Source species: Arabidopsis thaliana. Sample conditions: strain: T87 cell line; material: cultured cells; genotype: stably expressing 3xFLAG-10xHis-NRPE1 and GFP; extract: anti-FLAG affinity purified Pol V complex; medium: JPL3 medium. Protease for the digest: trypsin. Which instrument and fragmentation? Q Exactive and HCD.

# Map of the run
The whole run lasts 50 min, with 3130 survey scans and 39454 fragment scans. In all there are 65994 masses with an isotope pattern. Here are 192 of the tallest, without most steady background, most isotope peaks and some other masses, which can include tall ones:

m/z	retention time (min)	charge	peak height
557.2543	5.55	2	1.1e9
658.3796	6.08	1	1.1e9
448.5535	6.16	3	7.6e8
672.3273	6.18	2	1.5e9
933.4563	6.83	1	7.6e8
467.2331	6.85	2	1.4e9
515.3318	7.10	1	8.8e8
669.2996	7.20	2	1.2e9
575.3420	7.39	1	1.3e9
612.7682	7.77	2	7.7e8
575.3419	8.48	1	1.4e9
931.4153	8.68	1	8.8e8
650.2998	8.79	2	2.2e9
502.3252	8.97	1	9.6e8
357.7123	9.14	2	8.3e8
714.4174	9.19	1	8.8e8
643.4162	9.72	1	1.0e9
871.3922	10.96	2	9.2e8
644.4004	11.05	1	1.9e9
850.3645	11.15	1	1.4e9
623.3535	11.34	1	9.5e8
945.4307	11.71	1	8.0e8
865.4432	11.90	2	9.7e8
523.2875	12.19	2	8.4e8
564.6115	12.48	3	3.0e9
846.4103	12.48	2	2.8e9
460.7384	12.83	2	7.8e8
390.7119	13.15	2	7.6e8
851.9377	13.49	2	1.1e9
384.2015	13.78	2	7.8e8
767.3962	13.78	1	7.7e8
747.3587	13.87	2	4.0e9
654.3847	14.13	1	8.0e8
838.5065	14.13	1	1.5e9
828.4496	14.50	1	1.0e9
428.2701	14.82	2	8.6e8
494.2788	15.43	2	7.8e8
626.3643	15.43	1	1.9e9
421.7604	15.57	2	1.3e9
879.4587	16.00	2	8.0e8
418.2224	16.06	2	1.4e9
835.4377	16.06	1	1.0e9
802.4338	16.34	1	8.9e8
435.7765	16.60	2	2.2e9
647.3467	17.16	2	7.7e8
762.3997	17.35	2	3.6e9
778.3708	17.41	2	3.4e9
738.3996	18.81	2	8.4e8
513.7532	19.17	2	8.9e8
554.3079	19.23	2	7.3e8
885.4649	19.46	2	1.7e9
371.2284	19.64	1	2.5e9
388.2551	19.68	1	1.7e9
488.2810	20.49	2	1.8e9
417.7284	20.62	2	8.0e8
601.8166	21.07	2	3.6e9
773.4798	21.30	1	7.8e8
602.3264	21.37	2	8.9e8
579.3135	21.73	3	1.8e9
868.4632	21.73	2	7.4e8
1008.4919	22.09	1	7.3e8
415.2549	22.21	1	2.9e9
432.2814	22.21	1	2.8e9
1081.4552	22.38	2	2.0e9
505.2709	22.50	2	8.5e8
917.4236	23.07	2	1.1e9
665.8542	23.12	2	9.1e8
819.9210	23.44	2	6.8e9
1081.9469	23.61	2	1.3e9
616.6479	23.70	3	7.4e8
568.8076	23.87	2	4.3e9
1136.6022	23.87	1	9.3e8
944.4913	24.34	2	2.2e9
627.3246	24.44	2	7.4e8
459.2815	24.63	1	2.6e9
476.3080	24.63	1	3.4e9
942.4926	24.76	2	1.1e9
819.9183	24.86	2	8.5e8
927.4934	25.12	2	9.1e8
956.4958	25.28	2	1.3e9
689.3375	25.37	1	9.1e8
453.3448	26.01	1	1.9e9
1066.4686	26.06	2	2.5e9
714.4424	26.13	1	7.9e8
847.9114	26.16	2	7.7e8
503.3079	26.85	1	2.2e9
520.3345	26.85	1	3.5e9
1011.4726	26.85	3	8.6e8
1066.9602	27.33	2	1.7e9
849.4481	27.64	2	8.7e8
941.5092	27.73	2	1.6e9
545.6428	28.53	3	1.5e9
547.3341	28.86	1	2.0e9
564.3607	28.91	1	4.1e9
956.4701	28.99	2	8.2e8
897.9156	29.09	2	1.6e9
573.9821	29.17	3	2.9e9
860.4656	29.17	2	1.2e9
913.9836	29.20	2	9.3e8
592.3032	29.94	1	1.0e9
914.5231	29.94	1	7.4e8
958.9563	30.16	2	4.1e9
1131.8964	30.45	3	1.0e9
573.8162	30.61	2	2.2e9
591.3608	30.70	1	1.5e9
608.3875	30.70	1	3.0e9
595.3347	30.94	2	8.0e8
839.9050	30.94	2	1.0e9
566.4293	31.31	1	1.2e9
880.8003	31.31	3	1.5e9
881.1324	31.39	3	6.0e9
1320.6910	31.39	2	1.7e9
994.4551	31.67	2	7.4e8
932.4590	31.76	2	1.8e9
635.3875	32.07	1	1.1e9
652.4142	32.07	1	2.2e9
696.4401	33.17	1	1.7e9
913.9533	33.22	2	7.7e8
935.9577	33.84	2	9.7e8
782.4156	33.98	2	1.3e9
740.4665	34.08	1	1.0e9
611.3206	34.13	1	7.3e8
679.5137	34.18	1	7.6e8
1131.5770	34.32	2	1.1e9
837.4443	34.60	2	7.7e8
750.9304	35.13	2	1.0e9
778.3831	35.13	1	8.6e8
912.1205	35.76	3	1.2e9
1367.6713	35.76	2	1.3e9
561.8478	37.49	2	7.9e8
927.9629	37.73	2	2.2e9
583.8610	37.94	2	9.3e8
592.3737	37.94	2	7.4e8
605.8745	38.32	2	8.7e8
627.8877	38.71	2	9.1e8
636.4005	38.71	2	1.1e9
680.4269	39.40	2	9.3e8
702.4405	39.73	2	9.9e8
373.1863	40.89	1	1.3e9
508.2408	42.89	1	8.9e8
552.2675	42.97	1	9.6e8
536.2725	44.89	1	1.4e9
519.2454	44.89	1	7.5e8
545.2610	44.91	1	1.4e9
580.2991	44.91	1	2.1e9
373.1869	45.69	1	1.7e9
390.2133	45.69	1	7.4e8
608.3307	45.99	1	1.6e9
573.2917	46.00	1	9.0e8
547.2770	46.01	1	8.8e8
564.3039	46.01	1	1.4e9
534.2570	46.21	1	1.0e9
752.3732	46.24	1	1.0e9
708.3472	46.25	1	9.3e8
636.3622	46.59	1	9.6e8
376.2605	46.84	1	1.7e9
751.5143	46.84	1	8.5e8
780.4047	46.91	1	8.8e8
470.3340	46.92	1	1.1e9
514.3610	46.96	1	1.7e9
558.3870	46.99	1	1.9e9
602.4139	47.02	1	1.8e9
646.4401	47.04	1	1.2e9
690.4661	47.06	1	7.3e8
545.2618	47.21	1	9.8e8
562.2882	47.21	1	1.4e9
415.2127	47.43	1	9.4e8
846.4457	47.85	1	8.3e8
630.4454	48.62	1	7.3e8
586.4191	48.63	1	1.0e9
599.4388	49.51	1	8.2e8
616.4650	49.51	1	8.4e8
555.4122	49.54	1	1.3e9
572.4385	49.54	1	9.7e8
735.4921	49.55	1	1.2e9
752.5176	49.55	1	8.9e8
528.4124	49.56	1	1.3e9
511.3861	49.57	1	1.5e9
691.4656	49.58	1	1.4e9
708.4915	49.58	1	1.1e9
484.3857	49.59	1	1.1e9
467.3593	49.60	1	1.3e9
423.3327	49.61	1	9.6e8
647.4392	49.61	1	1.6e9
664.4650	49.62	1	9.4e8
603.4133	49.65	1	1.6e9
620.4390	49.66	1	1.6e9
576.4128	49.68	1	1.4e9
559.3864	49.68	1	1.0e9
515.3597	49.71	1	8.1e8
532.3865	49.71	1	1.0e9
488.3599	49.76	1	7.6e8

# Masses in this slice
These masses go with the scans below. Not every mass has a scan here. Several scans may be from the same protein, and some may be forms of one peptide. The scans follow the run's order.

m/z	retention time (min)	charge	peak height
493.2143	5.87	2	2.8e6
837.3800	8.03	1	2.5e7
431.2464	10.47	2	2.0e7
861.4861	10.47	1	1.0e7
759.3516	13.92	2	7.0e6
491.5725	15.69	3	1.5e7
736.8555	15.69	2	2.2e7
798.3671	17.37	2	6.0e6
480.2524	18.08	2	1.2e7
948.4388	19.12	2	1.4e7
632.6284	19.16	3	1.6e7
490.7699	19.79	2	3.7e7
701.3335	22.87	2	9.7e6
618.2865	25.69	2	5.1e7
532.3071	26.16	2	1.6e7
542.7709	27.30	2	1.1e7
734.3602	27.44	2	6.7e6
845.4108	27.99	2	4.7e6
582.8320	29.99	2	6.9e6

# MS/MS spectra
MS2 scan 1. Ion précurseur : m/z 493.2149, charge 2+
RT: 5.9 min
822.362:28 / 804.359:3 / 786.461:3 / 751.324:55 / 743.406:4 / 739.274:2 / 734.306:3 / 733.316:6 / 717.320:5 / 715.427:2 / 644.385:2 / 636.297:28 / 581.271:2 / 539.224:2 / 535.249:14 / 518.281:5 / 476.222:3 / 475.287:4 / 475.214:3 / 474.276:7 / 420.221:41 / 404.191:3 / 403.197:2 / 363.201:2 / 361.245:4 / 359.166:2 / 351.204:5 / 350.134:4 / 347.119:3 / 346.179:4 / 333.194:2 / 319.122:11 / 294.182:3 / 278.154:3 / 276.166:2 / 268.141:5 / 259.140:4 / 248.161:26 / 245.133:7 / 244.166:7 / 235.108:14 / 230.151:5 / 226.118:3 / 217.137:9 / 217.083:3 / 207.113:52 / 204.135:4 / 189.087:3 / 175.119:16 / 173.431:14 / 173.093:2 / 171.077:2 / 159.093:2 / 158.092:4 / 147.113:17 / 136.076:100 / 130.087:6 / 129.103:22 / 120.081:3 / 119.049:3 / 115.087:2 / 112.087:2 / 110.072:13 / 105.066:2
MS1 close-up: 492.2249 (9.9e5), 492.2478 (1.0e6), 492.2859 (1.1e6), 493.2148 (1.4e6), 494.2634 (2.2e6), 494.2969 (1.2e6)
Matched peaks:
175.119  y1
276.166  y2
363.201  y3
420.221  y4
535.249  y5
636.297  y6
751.324  y7
822.362  y8
235.108  b2
350.134  b3
158.092  y1-NH3
259.140  y2-NH3
403.197  y4-NH3
733.316  y7-H2O
207.113  a2
171.077  int ST-H2O
189.087  int ST
217.083  int DT
112.087  immonium R-NH3
136.076  immonium Y
Plausible peptides: {"YADTDGSTR": "near certain"}
Source protein: Splicing factor U2af large subunit A (U2AF65A, O23212)

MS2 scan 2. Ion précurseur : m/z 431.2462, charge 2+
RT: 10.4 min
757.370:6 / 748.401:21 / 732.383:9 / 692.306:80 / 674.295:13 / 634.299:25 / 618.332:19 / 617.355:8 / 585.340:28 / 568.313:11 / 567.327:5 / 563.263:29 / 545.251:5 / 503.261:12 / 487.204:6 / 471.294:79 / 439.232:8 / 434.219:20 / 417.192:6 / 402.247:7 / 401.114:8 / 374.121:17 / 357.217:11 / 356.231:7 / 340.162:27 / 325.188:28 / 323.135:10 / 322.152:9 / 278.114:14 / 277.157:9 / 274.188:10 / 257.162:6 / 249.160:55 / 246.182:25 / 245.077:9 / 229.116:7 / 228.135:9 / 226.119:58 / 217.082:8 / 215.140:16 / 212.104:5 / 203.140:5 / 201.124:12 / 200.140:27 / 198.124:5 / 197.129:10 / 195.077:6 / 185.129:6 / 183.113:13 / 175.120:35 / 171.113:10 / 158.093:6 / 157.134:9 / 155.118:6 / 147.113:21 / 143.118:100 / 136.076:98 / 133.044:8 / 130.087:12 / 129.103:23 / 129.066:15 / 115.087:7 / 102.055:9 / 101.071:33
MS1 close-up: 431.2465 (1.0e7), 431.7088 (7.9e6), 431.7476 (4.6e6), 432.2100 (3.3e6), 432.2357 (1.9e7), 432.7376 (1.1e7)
Matched peaks:
147.113  y1
246.182  y2
471.294  y4
585.340  y5
748.401  y6
277.157  b2
129.103  y1-H2O
130.087  y1-NH3
356.231  y3-H2O
357.217  y3-NH3
568.313  y5-NH3
249.160  a2
325.188  int PQV
340.162  int NPQ
439.232  int NPQV
101.071  immonium Q
136.076  immonium Y
Plausible peptides: {"IYNPQVK": "near certain"}
Source protein: Soluble inorganic pyrophosphatase 6, chloroplastic (PPA6, Q9LXC9)

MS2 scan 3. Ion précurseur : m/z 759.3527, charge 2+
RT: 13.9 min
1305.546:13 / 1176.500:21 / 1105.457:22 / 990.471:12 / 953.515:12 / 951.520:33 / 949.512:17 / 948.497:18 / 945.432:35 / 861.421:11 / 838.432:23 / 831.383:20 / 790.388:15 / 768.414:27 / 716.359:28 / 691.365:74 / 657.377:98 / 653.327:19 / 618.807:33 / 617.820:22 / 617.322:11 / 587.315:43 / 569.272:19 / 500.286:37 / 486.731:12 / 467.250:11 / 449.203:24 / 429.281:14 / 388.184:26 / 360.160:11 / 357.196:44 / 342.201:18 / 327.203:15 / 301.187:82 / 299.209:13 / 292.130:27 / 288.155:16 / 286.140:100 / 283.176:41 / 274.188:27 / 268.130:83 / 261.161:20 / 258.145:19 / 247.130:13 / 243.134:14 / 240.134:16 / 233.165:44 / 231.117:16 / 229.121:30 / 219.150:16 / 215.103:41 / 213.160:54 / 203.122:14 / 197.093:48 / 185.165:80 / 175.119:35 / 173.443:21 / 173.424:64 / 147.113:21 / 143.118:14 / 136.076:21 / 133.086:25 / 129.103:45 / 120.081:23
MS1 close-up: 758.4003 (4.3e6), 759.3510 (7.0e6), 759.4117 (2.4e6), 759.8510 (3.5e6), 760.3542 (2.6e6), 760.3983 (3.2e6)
Matched peaks:
175.119  y1
274.188  y2
500.286  y4
587.315  y5
716.359  y6
831.383  y7
945.432  y8
1105.457  y9
1176.500  y10
1305.546  y11
213.160  b2
342.201  b3
185.165  a2
Plausible peptides: {"VLEAC(cam)NDESPEVR": "near certain"}
Source protein: TOG domain-containing protein (AN1_LOCUS22780, A0A654G2K9)

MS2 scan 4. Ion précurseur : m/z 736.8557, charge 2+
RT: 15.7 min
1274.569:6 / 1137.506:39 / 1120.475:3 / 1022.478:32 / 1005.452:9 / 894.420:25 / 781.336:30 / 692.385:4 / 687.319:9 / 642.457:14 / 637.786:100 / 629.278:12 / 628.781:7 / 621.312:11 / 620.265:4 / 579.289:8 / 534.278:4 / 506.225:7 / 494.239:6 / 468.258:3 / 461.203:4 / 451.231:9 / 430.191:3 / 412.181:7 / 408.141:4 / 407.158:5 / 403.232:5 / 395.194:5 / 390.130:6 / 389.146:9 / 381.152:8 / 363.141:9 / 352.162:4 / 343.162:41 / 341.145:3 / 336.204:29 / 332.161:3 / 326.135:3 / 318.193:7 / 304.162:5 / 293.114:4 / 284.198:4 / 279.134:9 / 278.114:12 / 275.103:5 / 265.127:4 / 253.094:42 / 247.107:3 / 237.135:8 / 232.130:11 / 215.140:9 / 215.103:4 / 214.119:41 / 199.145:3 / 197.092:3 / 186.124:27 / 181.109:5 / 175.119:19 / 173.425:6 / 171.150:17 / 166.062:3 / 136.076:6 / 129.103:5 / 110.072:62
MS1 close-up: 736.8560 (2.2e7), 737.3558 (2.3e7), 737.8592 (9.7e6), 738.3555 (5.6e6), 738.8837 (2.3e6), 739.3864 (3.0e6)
Matched peaks:
175.119  y1
304.162  y2
403.232  y3
781.336  y6
894.420  y7
1022.478  y8
1137.506  y9
1274.569  y10
637.786  y10++
687.319  y11++
199.145  b2
336.204  b3
451.231  b4
579.289  b5
1005.452  y8-NH3
1120.475  y9-NH3
628.781  y10-H2O++
629.278  y10-NH3++
318.193  b3-H2O
171.150  a2
237.135  int VH
253.094  int HD
352.162  int VHD
381.152  int HDQ
494.239  int HDQL
110.072  immonium H
Plausible peptides: {"VVHDQLC(cam)SMVER": "near certain"}
Source protein: TOG domain-containing protein (AN1_LOCUS22780, A0A654G2K9)

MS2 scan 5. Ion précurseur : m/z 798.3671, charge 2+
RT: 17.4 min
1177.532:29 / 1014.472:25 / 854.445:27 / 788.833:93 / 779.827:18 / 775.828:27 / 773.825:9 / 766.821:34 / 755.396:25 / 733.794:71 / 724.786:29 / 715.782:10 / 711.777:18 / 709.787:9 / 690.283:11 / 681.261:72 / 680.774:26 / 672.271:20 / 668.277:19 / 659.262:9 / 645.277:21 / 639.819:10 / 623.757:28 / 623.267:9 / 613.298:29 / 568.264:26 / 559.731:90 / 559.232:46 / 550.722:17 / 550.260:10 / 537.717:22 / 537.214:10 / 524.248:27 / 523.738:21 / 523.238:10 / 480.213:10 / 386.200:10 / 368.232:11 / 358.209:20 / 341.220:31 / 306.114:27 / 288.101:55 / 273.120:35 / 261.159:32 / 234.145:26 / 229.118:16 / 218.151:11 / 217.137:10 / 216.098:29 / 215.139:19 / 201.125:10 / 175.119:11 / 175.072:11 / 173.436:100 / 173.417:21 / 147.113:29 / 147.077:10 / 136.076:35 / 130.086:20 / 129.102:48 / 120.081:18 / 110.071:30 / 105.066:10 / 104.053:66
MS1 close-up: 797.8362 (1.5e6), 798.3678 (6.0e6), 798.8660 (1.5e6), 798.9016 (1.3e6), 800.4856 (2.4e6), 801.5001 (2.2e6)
Matched peaks:
147.113  y1
218.151  y2
613.298  y5
854.445  y7
1014.472  y8
1177.532  y9
175.072  b2
306.114  b3
129.102  y1-H2O
130.086  y1-NH3
201.125  y2-NH3
288.101  b3-H2O
147.077  a2
104.053  immonium M
110.071  immonium H
136.076  immonium Y
Plausible peptides: {"SSMLYC(cam)IQHEEAK": "near certain"}
Source protein: TOG domain-containing protein (AN1_LOCUS22780, A0A654G2K9)

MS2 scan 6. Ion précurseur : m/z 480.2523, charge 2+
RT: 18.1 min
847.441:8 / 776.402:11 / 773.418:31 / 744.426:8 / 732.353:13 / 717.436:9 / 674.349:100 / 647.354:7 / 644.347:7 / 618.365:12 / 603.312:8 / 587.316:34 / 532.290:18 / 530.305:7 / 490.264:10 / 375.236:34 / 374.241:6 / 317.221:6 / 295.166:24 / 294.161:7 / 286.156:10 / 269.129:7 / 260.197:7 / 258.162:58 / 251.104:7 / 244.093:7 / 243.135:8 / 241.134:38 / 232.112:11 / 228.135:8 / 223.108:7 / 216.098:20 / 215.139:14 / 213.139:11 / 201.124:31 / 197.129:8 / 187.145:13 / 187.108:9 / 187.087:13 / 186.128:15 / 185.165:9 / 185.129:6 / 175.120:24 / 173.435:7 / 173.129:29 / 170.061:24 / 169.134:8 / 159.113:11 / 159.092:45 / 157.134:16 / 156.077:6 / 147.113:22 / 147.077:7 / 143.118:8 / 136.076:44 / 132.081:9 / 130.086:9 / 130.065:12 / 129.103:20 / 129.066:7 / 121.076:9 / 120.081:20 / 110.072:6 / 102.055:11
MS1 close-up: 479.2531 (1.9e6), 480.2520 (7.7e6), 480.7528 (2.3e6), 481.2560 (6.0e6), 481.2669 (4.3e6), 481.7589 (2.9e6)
Matched peaks:
175.120  y1
375.236  y3
490.264  y4
587.316  y5
294.161  y5++
674.349  y6
773.418  y7
286.156  b2
258.162  a2
159.092  immonium W
Plausible peptides: {"WVSPDSIR": "near certain"}
Source protein: Uncharacterized protein (At5g24460, A0A654G3Z0)

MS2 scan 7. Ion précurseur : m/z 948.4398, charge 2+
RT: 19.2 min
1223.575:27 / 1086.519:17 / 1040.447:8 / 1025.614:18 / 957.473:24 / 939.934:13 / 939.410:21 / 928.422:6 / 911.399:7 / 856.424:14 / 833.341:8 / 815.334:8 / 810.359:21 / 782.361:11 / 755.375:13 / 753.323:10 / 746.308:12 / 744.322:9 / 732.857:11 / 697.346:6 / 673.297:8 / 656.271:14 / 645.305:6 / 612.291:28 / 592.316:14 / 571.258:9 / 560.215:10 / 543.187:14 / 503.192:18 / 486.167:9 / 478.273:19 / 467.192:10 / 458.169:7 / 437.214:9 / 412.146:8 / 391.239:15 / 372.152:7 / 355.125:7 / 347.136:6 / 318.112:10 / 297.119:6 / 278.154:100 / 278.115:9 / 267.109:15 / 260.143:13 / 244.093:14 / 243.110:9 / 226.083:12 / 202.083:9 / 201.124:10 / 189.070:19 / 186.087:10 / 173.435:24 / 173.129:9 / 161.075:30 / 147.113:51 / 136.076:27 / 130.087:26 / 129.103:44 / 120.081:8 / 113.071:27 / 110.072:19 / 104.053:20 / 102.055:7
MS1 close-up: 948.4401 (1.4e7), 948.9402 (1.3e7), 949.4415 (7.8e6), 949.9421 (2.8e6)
Matched peaks:
147.113  y1
278.154  y2
391.239  y3
478.273  y4
592.316  y5
755.375  y6
856.424  y7
957.473  y8
1086.519  y9
1223.575  y10
612.291  y10++
697.346  y12++
732.857  y13++
189.070  b2
318.112  b3
503.192  b5
560.215  b6
673.297  b7
810.359  b8
939.410  b9
1040.447  b10
571.258  b11++
753.323  b14++
129.103  y1-H2O
130.087  y1-NH3
260.143  y2-H2O
486.167  b5-NH3
543.187  b6-NH3
656.271  b7-NH3
744.322  b14-H2O++
161.075  a2
645.305  a7
782.361  a8
939.934  parent-NH3++
173.129  int SI-CO
186.087  int NA
201.124  int SI
202.083  int NS
226.083  int EN-H2O
243.110  int NAG
244.093  int EN
267.109  int HE
278.115  int YN
372.152  int ENAG
437.214  int GIHE
102.055  immonium E
104.053  immonium M
110.072  immonium H
136.076  immonium Y
Plausible peptides: {"GMENAGIHETTYNSIMK": "near certain"}
Source protein: Actin-1 (ACT1, P0CJ46)

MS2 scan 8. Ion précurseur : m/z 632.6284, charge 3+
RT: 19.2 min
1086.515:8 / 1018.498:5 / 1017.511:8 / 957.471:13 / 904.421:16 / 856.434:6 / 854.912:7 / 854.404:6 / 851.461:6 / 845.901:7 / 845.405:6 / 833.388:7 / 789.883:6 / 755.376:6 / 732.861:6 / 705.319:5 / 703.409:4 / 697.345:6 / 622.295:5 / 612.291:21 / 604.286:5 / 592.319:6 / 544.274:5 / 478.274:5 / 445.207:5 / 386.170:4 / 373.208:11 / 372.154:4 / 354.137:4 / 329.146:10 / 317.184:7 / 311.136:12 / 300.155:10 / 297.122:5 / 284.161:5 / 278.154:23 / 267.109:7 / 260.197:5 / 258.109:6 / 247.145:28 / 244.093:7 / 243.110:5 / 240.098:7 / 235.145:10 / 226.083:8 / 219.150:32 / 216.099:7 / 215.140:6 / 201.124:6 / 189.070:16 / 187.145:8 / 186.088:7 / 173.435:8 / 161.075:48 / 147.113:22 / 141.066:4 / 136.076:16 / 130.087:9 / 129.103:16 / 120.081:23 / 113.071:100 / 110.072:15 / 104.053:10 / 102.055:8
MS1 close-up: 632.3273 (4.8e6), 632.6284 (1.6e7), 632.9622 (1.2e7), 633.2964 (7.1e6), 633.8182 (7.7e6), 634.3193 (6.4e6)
Same neutral mass as scan 7, at another charge and at about the same time. The peaks in common include scan 7's y4, y5, y6, y8, y9, y10++, y12++ and y13++.
Matched peaks:
147.113  y1
278.154  y2
478.274  y4
592.319  y5
755.376  y6
957.471  y8
1086.515  y9
612.291  y10++
697.345  y12++
732.861  y13++
789.883  y14++
854.404  y15++
189.070  b2
129.103  y1-H2O
130.087  y1-NH3
845.405  y15-H2O++
161.075  a2
243.110  int NAG
372.154  int ENAG
102.055  immonium E
104.053  immonium M
110.072  immonium H
136.076  immonium Y
845.901  y15-H2O++ isotope
854.912  y15++ isotope
Plausible peptides: {"GMENAGIHETTYNSIMK": "near certain"}
Source protein: Actin-1 (ACT1, P0CJ46)

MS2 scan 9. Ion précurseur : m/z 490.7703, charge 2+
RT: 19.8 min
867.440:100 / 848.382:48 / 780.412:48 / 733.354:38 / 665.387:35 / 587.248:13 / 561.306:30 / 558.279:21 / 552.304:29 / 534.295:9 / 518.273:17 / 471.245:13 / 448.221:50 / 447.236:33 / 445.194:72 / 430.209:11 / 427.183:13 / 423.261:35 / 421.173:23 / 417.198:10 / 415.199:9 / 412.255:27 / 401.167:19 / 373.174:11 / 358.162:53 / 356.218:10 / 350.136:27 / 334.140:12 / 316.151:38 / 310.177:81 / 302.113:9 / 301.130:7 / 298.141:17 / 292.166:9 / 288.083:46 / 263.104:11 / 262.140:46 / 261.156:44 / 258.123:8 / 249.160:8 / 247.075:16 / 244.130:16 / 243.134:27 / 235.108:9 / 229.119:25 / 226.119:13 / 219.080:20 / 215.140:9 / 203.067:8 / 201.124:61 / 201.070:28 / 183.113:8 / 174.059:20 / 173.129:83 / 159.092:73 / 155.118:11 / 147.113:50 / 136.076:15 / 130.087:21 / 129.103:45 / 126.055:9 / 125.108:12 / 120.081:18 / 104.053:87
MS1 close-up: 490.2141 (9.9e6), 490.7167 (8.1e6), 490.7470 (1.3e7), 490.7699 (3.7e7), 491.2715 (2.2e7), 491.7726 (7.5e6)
Matched peaks:
147.113  y1
310.177  y2
423.261  y3
552.304  y4
665.387  y5
780.412  y6
201.124  b2
316.151  b3
558.279  b5
129.103  y1-H2O
130.087  y1-NH3
292.166  y2-H2O
534.295  y4-H2O
183.113  b2-H2O
298.141  b3-H2O
173.129  a2
356.218  int IEI
358.162  int DIE
445.194  int SDIE
471.245  int DIEI
136.076  immonium Y
Plausible peptides: {"LSDIEIYK": "near certain"}
Source protein: ATP sulfurylase 1, chloroplastic (APS1, Q9LIK9)

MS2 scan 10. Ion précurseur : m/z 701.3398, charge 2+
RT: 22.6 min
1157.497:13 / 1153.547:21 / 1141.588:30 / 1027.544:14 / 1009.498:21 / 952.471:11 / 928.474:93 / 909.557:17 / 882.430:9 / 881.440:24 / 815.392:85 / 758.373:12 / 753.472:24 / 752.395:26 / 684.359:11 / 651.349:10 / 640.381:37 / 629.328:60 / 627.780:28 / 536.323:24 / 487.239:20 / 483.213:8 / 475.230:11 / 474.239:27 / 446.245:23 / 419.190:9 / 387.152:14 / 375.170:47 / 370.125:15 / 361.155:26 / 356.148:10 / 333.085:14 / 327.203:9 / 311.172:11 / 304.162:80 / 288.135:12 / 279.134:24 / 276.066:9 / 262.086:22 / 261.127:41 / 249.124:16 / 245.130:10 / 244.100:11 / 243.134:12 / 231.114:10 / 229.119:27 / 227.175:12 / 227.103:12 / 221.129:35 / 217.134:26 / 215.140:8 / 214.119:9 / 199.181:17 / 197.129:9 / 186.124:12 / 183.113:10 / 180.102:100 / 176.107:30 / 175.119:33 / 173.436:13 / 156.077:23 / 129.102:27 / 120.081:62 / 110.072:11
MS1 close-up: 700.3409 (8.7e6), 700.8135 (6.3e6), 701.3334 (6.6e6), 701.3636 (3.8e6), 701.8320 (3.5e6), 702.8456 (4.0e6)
Matched peaks:
175.119  y1
640.381  y6
753.472  y7
909.557  y9
276.066  b2
333.085  b3
Plausible peptides: {"C(cam)DGC(cam)GVLPITGPR": "very likely"}
Source protein: Protein NBR1 homolog (NBR1, Q9SB64)

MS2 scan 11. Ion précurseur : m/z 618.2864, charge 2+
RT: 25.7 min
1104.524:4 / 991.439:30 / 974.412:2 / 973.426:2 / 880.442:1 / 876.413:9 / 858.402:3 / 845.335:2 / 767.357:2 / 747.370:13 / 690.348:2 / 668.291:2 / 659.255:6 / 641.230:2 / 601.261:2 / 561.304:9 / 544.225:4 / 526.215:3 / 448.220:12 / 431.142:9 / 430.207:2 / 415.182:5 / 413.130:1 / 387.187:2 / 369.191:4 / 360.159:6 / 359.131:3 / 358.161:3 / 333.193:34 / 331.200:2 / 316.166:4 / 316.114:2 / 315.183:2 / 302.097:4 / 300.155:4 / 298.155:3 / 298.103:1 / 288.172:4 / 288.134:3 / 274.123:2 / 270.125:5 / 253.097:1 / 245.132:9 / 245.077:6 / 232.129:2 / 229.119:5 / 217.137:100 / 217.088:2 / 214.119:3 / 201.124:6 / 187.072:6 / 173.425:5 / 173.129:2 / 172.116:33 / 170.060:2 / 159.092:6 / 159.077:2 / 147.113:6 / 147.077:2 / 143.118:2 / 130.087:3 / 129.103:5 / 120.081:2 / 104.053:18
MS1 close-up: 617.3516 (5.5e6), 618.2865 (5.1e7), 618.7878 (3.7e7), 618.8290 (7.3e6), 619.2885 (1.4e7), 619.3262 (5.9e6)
Matched peaks:
147.113  y1
333.193  y2
448.220  y3
561.304  y4
690.348  y5
747.370  y6
876.413  y7
991.439  y8
1104.524  y9
245.132  b2
360.159  b3
129.103  y1-H2O
130.087  y1-NH3
315.183  y2-H2O
316.166  y2-NH3
430.207  y3-H2O
858.402  y7-H2O
973.426  y8-H2O
974.412  y8-NH3
217.137  a2
159.077  int EG-CO
187.072  int EG
201.124  int ID-CO
229.119  int ID
245.077  int DE
298.103  int EGE-H2O
300.155  int GEL
302.097  int DEG
316.114  int EGE
358.161  int IDE
415.182  int IDEG
431.142  int DEGE
104.053  immonium M
159.092  immonium W
Plausible peptides: {"MIDEGELDWK": "near certain"}
Source protein: Soluble inorganic pyrophosphatase 6, chloroplastic (PPA6, Q9LXC9)

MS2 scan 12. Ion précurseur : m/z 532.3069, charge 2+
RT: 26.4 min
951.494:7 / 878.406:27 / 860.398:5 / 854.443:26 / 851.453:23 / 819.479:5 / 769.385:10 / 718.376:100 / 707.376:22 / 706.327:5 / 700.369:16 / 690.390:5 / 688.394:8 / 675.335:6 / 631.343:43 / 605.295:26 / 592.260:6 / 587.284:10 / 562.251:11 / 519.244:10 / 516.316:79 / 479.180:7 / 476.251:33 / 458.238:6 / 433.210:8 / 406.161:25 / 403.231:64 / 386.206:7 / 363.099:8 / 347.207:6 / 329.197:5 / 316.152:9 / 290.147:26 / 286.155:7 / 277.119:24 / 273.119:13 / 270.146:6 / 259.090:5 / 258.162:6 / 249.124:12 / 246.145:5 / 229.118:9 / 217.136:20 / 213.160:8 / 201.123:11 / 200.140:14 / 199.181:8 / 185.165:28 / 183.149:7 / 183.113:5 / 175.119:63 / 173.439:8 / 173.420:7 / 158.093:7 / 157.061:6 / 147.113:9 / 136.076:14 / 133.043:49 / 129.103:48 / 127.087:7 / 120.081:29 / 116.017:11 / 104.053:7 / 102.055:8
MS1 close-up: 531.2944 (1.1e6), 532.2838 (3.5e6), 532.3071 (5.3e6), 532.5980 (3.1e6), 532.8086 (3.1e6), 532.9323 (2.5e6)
Matched peaks:
147.113  y1
688.394  y6
851.453  y7
213.160  b2
129.103  y1-H2O
185.165  a2
102.055  immonium E
136.076  immonium Y
Plausible peptides: {"VLYADEILK": "very likely"}
Source protein: Glycerol-3-phosphate dehydrogenase [NAD(+)] At3g07690, cytosolic (At3g07690, Q9S785)

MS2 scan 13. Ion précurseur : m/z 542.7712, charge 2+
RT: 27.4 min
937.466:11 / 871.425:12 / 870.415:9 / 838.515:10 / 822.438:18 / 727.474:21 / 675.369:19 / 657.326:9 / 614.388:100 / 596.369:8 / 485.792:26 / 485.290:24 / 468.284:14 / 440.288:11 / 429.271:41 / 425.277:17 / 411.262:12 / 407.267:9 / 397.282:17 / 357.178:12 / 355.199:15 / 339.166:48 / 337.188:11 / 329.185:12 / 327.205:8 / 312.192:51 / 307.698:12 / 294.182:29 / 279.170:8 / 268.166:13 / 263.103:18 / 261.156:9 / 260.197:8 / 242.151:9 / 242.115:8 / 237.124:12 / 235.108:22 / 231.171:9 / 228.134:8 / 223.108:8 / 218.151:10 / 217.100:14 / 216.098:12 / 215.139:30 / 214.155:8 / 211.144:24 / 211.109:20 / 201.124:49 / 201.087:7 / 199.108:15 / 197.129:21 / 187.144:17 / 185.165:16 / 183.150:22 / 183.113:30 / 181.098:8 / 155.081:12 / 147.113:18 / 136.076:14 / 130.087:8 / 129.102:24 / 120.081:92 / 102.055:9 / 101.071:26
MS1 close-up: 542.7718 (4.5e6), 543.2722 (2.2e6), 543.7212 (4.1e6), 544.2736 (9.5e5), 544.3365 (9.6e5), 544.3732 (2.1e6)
Matched peaks:
147.113  y1
218.151  y2
675.369  y6
822.438  y7
937.466  y8
263.103  b2
129.102  y1-H2O
130.087  y1-NH3
201.124  y2-NH3
329.185  y3-H2O
235.108  a2
101.071  immonium Q
102.055  immonium E
120.081  immonium F
Plausible peptides: {"FDFSQLEAK": "near certain"}
Source protein: Coatomer subunit alpha-2 (At2g21390, Q9SJT9)

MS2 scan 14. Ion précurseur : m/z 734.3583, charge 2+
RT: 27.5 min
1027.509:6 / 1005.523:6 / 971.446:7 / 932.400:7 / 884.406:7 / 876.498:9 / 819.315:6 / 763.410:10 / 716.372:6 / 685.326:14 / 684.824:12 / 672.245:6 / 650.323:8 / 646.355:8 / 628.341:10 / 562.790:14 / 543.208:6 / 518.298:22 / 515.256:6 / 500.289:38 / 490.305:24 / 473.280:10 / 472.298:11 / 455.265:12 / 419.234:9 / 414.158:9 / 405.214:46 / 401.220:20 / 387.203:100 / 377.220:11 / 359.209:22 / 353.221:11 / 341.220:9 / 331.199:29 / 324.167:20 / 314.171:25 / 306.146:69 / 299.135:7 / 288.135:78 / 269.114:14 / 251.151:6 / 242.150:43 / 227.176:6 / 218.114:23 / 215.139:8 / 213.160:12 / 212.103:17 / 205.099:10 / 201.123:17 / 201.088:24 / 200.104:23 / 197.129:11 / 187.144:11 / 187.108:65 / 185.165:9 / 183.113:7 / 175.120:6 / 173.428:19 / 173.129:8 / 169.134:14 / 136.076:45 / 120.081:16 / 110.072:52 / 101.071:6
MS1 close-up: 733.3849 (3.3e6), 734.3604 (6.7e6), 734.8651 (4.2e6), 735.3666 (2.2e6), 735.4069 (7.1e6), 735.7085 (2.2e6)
Matched peaks:
187.108  y2
324.167  y3
684.824  y12++
197.129  b2
169.134  a2
110.072  immonium H
120.081  immonium F
685.326  y12++ isotope
Plausible peptides: {"VPNSDEEFLLHPA": "long shot"}
Source protein: Fe-S cluster assembly factor HCF101, chloroplastic (HCF101, Q6STH5), if the peptide is right

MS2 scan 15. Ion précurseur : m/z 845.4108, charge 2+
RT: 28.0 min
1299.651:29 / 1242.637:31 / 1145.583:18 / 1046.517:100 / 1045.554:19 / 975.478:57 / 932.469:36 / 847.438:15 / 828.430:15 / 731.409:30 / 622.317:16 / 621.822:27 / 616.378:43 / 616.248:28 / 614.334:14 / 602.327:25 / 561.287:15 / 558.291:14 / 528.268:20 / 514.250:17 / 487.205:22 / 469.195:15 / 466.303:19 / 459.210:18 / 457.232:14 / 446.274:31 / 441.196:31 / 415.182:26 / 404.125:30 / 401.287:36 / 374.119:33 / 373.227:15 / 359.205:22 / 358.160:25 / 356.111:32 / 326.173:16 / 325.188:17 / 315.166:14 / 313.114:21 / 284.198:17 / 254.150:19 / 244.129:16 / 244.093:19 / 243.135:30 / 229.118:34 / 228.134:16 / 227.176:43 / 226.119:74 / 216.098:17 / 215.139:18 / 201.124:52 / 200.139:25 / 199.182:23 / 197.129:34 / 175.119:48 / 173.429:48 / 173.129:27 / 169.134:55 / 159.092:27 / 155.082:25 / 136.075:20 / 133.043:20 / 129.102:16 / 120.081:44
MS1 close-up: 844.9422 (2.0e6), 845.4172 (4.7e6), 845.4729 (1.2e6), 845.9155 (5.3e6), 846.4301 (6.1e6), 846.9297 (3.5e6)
Matched peaks:
561.287  y5
932.469  y9
1045.554  y10
244.093  b2
404.125  b3
129.102  y1-H2O
315.166  y3-H2O
216.098  a2
133.043  immonium C(cam)
Plausible peptides: {"NEC(cam)LQISGNLLDEGK": "likely"}
Source protein: TOG domain-containing protein (AN1_LOCUS22780, A0A654G2K9), if the peptide is right

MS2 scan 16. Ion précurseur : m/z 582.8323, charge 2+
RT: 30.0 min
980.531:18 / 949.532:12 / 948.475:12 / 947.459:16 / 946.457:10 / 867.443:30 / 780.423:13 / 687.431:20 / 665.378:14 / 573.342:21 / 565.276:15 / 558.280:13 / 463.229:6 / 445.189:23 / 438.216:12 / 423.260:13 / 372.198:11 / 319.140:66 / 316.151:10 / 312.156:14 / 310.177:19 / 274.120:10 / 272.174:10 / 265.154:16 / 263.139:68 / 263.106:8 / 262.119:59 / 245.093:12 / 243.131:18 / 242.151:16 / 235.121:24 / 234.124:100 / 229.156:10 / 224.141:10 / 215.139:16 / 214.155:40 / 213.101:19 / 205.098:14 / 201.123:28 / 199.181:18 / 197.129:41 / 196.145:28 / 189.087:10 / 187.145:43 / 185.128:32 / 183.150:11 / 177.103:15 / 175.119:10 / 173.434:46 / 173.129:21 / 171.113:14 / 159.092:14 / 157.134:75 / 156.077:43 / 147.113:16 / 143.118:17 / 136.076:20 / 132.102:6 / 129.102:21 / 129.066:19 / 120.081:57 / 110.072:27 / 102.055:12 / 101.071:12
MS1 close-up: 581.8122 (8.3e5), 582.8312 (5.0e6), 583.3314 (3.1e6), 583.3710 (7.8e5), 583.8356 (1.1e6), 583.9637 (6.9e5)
Against scan 9, this peptide measures about 184.12 Da heavier. Shared peaks include that scan's y1, y2, y3, y5 and y6.
Matched peaks:
147.113  y1
310.177  y2
423.260  y3
665.378  y5
780.423  y6
867.443  y7
980.531  y8
185.128  b2
129.102  y1-H2O
157.134  a2
102.055  immonium E
136.076  immonium Y
Plausible peptides: {"AILSDIEIYK": "very likely"}
Source protein: ATP sulfurylase 1, chloroplastic (APS1, Q9LIK9)

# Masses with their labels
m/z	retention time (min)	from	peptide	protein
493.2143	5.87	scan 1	YADTDGSTR	U2AF65A
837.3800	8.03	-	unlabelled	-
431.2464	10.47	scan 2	IYNPQVK	PPA6
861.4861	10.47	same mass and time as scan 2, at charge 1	IYNPQVK	PPA6
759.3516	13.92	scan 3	VLEAC(cam)NDESPEVR	TOG domain-containing protein (A0A654G2K9)
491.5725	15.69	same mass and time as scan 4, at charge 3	VVHDQLC(cam)SMVER	TOG domain-containing protein (A0A654G2K9)
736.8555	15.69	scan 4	VVHDQLC(cam)SMVER	TOG domain-containing protein (A0A654G2K9)
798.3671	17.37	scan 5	SSMLYC(cam)IQHEEAK	TOG domain-containing protein (A0A654G2K9)
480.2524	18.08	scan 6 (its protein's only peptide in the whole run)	WVSPDSIR	Uncharacterized protein (A0A654G3Z0) (rests on one peptide)
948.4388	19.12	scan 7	GMENAGIHETTYNSIMK	ACT1
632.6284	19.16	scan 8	GMENAGIHETTYNSIMK	ACT1
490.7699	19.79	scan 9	LSDIEIYK	APS1
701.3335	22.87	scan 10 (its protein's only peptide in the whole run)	C(cam)DGC(cam)GVLPITGPR	NBR1 (rests on one peptide)
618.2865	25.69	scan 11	MIDEGELDWK	PPA6
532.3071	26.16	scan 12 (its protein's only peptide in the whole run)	VLYADEILK	At3g07690 (rests on one peptide)
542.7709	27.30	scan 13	FDFSQLEAK	At2g21390
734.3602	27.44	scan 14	VPNSDEEFLLHPA (only a guess)	HCF101, if the peptide is right
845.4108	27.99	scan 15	NEC(cam)LQISGNLLDEGK (uncertain)	TOG domain-containing protein (A0A654G2K9), if the peptide is right
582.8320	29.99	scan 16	AILSDIEIYK	APS1

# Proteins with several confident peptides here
- Scans 2 and 11: 2 peptides of Soluble inorganic pyrophosphatase 6, chloroplastic (PPA6, Q9LXC9). These scans cover residues 60-66 and 203-212 of its 300 residues.
- Scans 3, 4 and 5: 3 peptides of TOG domain-containing protein (AN1_LOCUS22780, A0A654G2K9). These scans cover residues 106-118, 929-941 and 1030-1041 of its 1116 residues. Scan 15 may belong here too.
- Scans 9 and 16: 2 peptides of ATP sulfurylase 1, chloroplastic (APS1, Q9LIK9). These scans cover residues 163-172 of its 463 residues.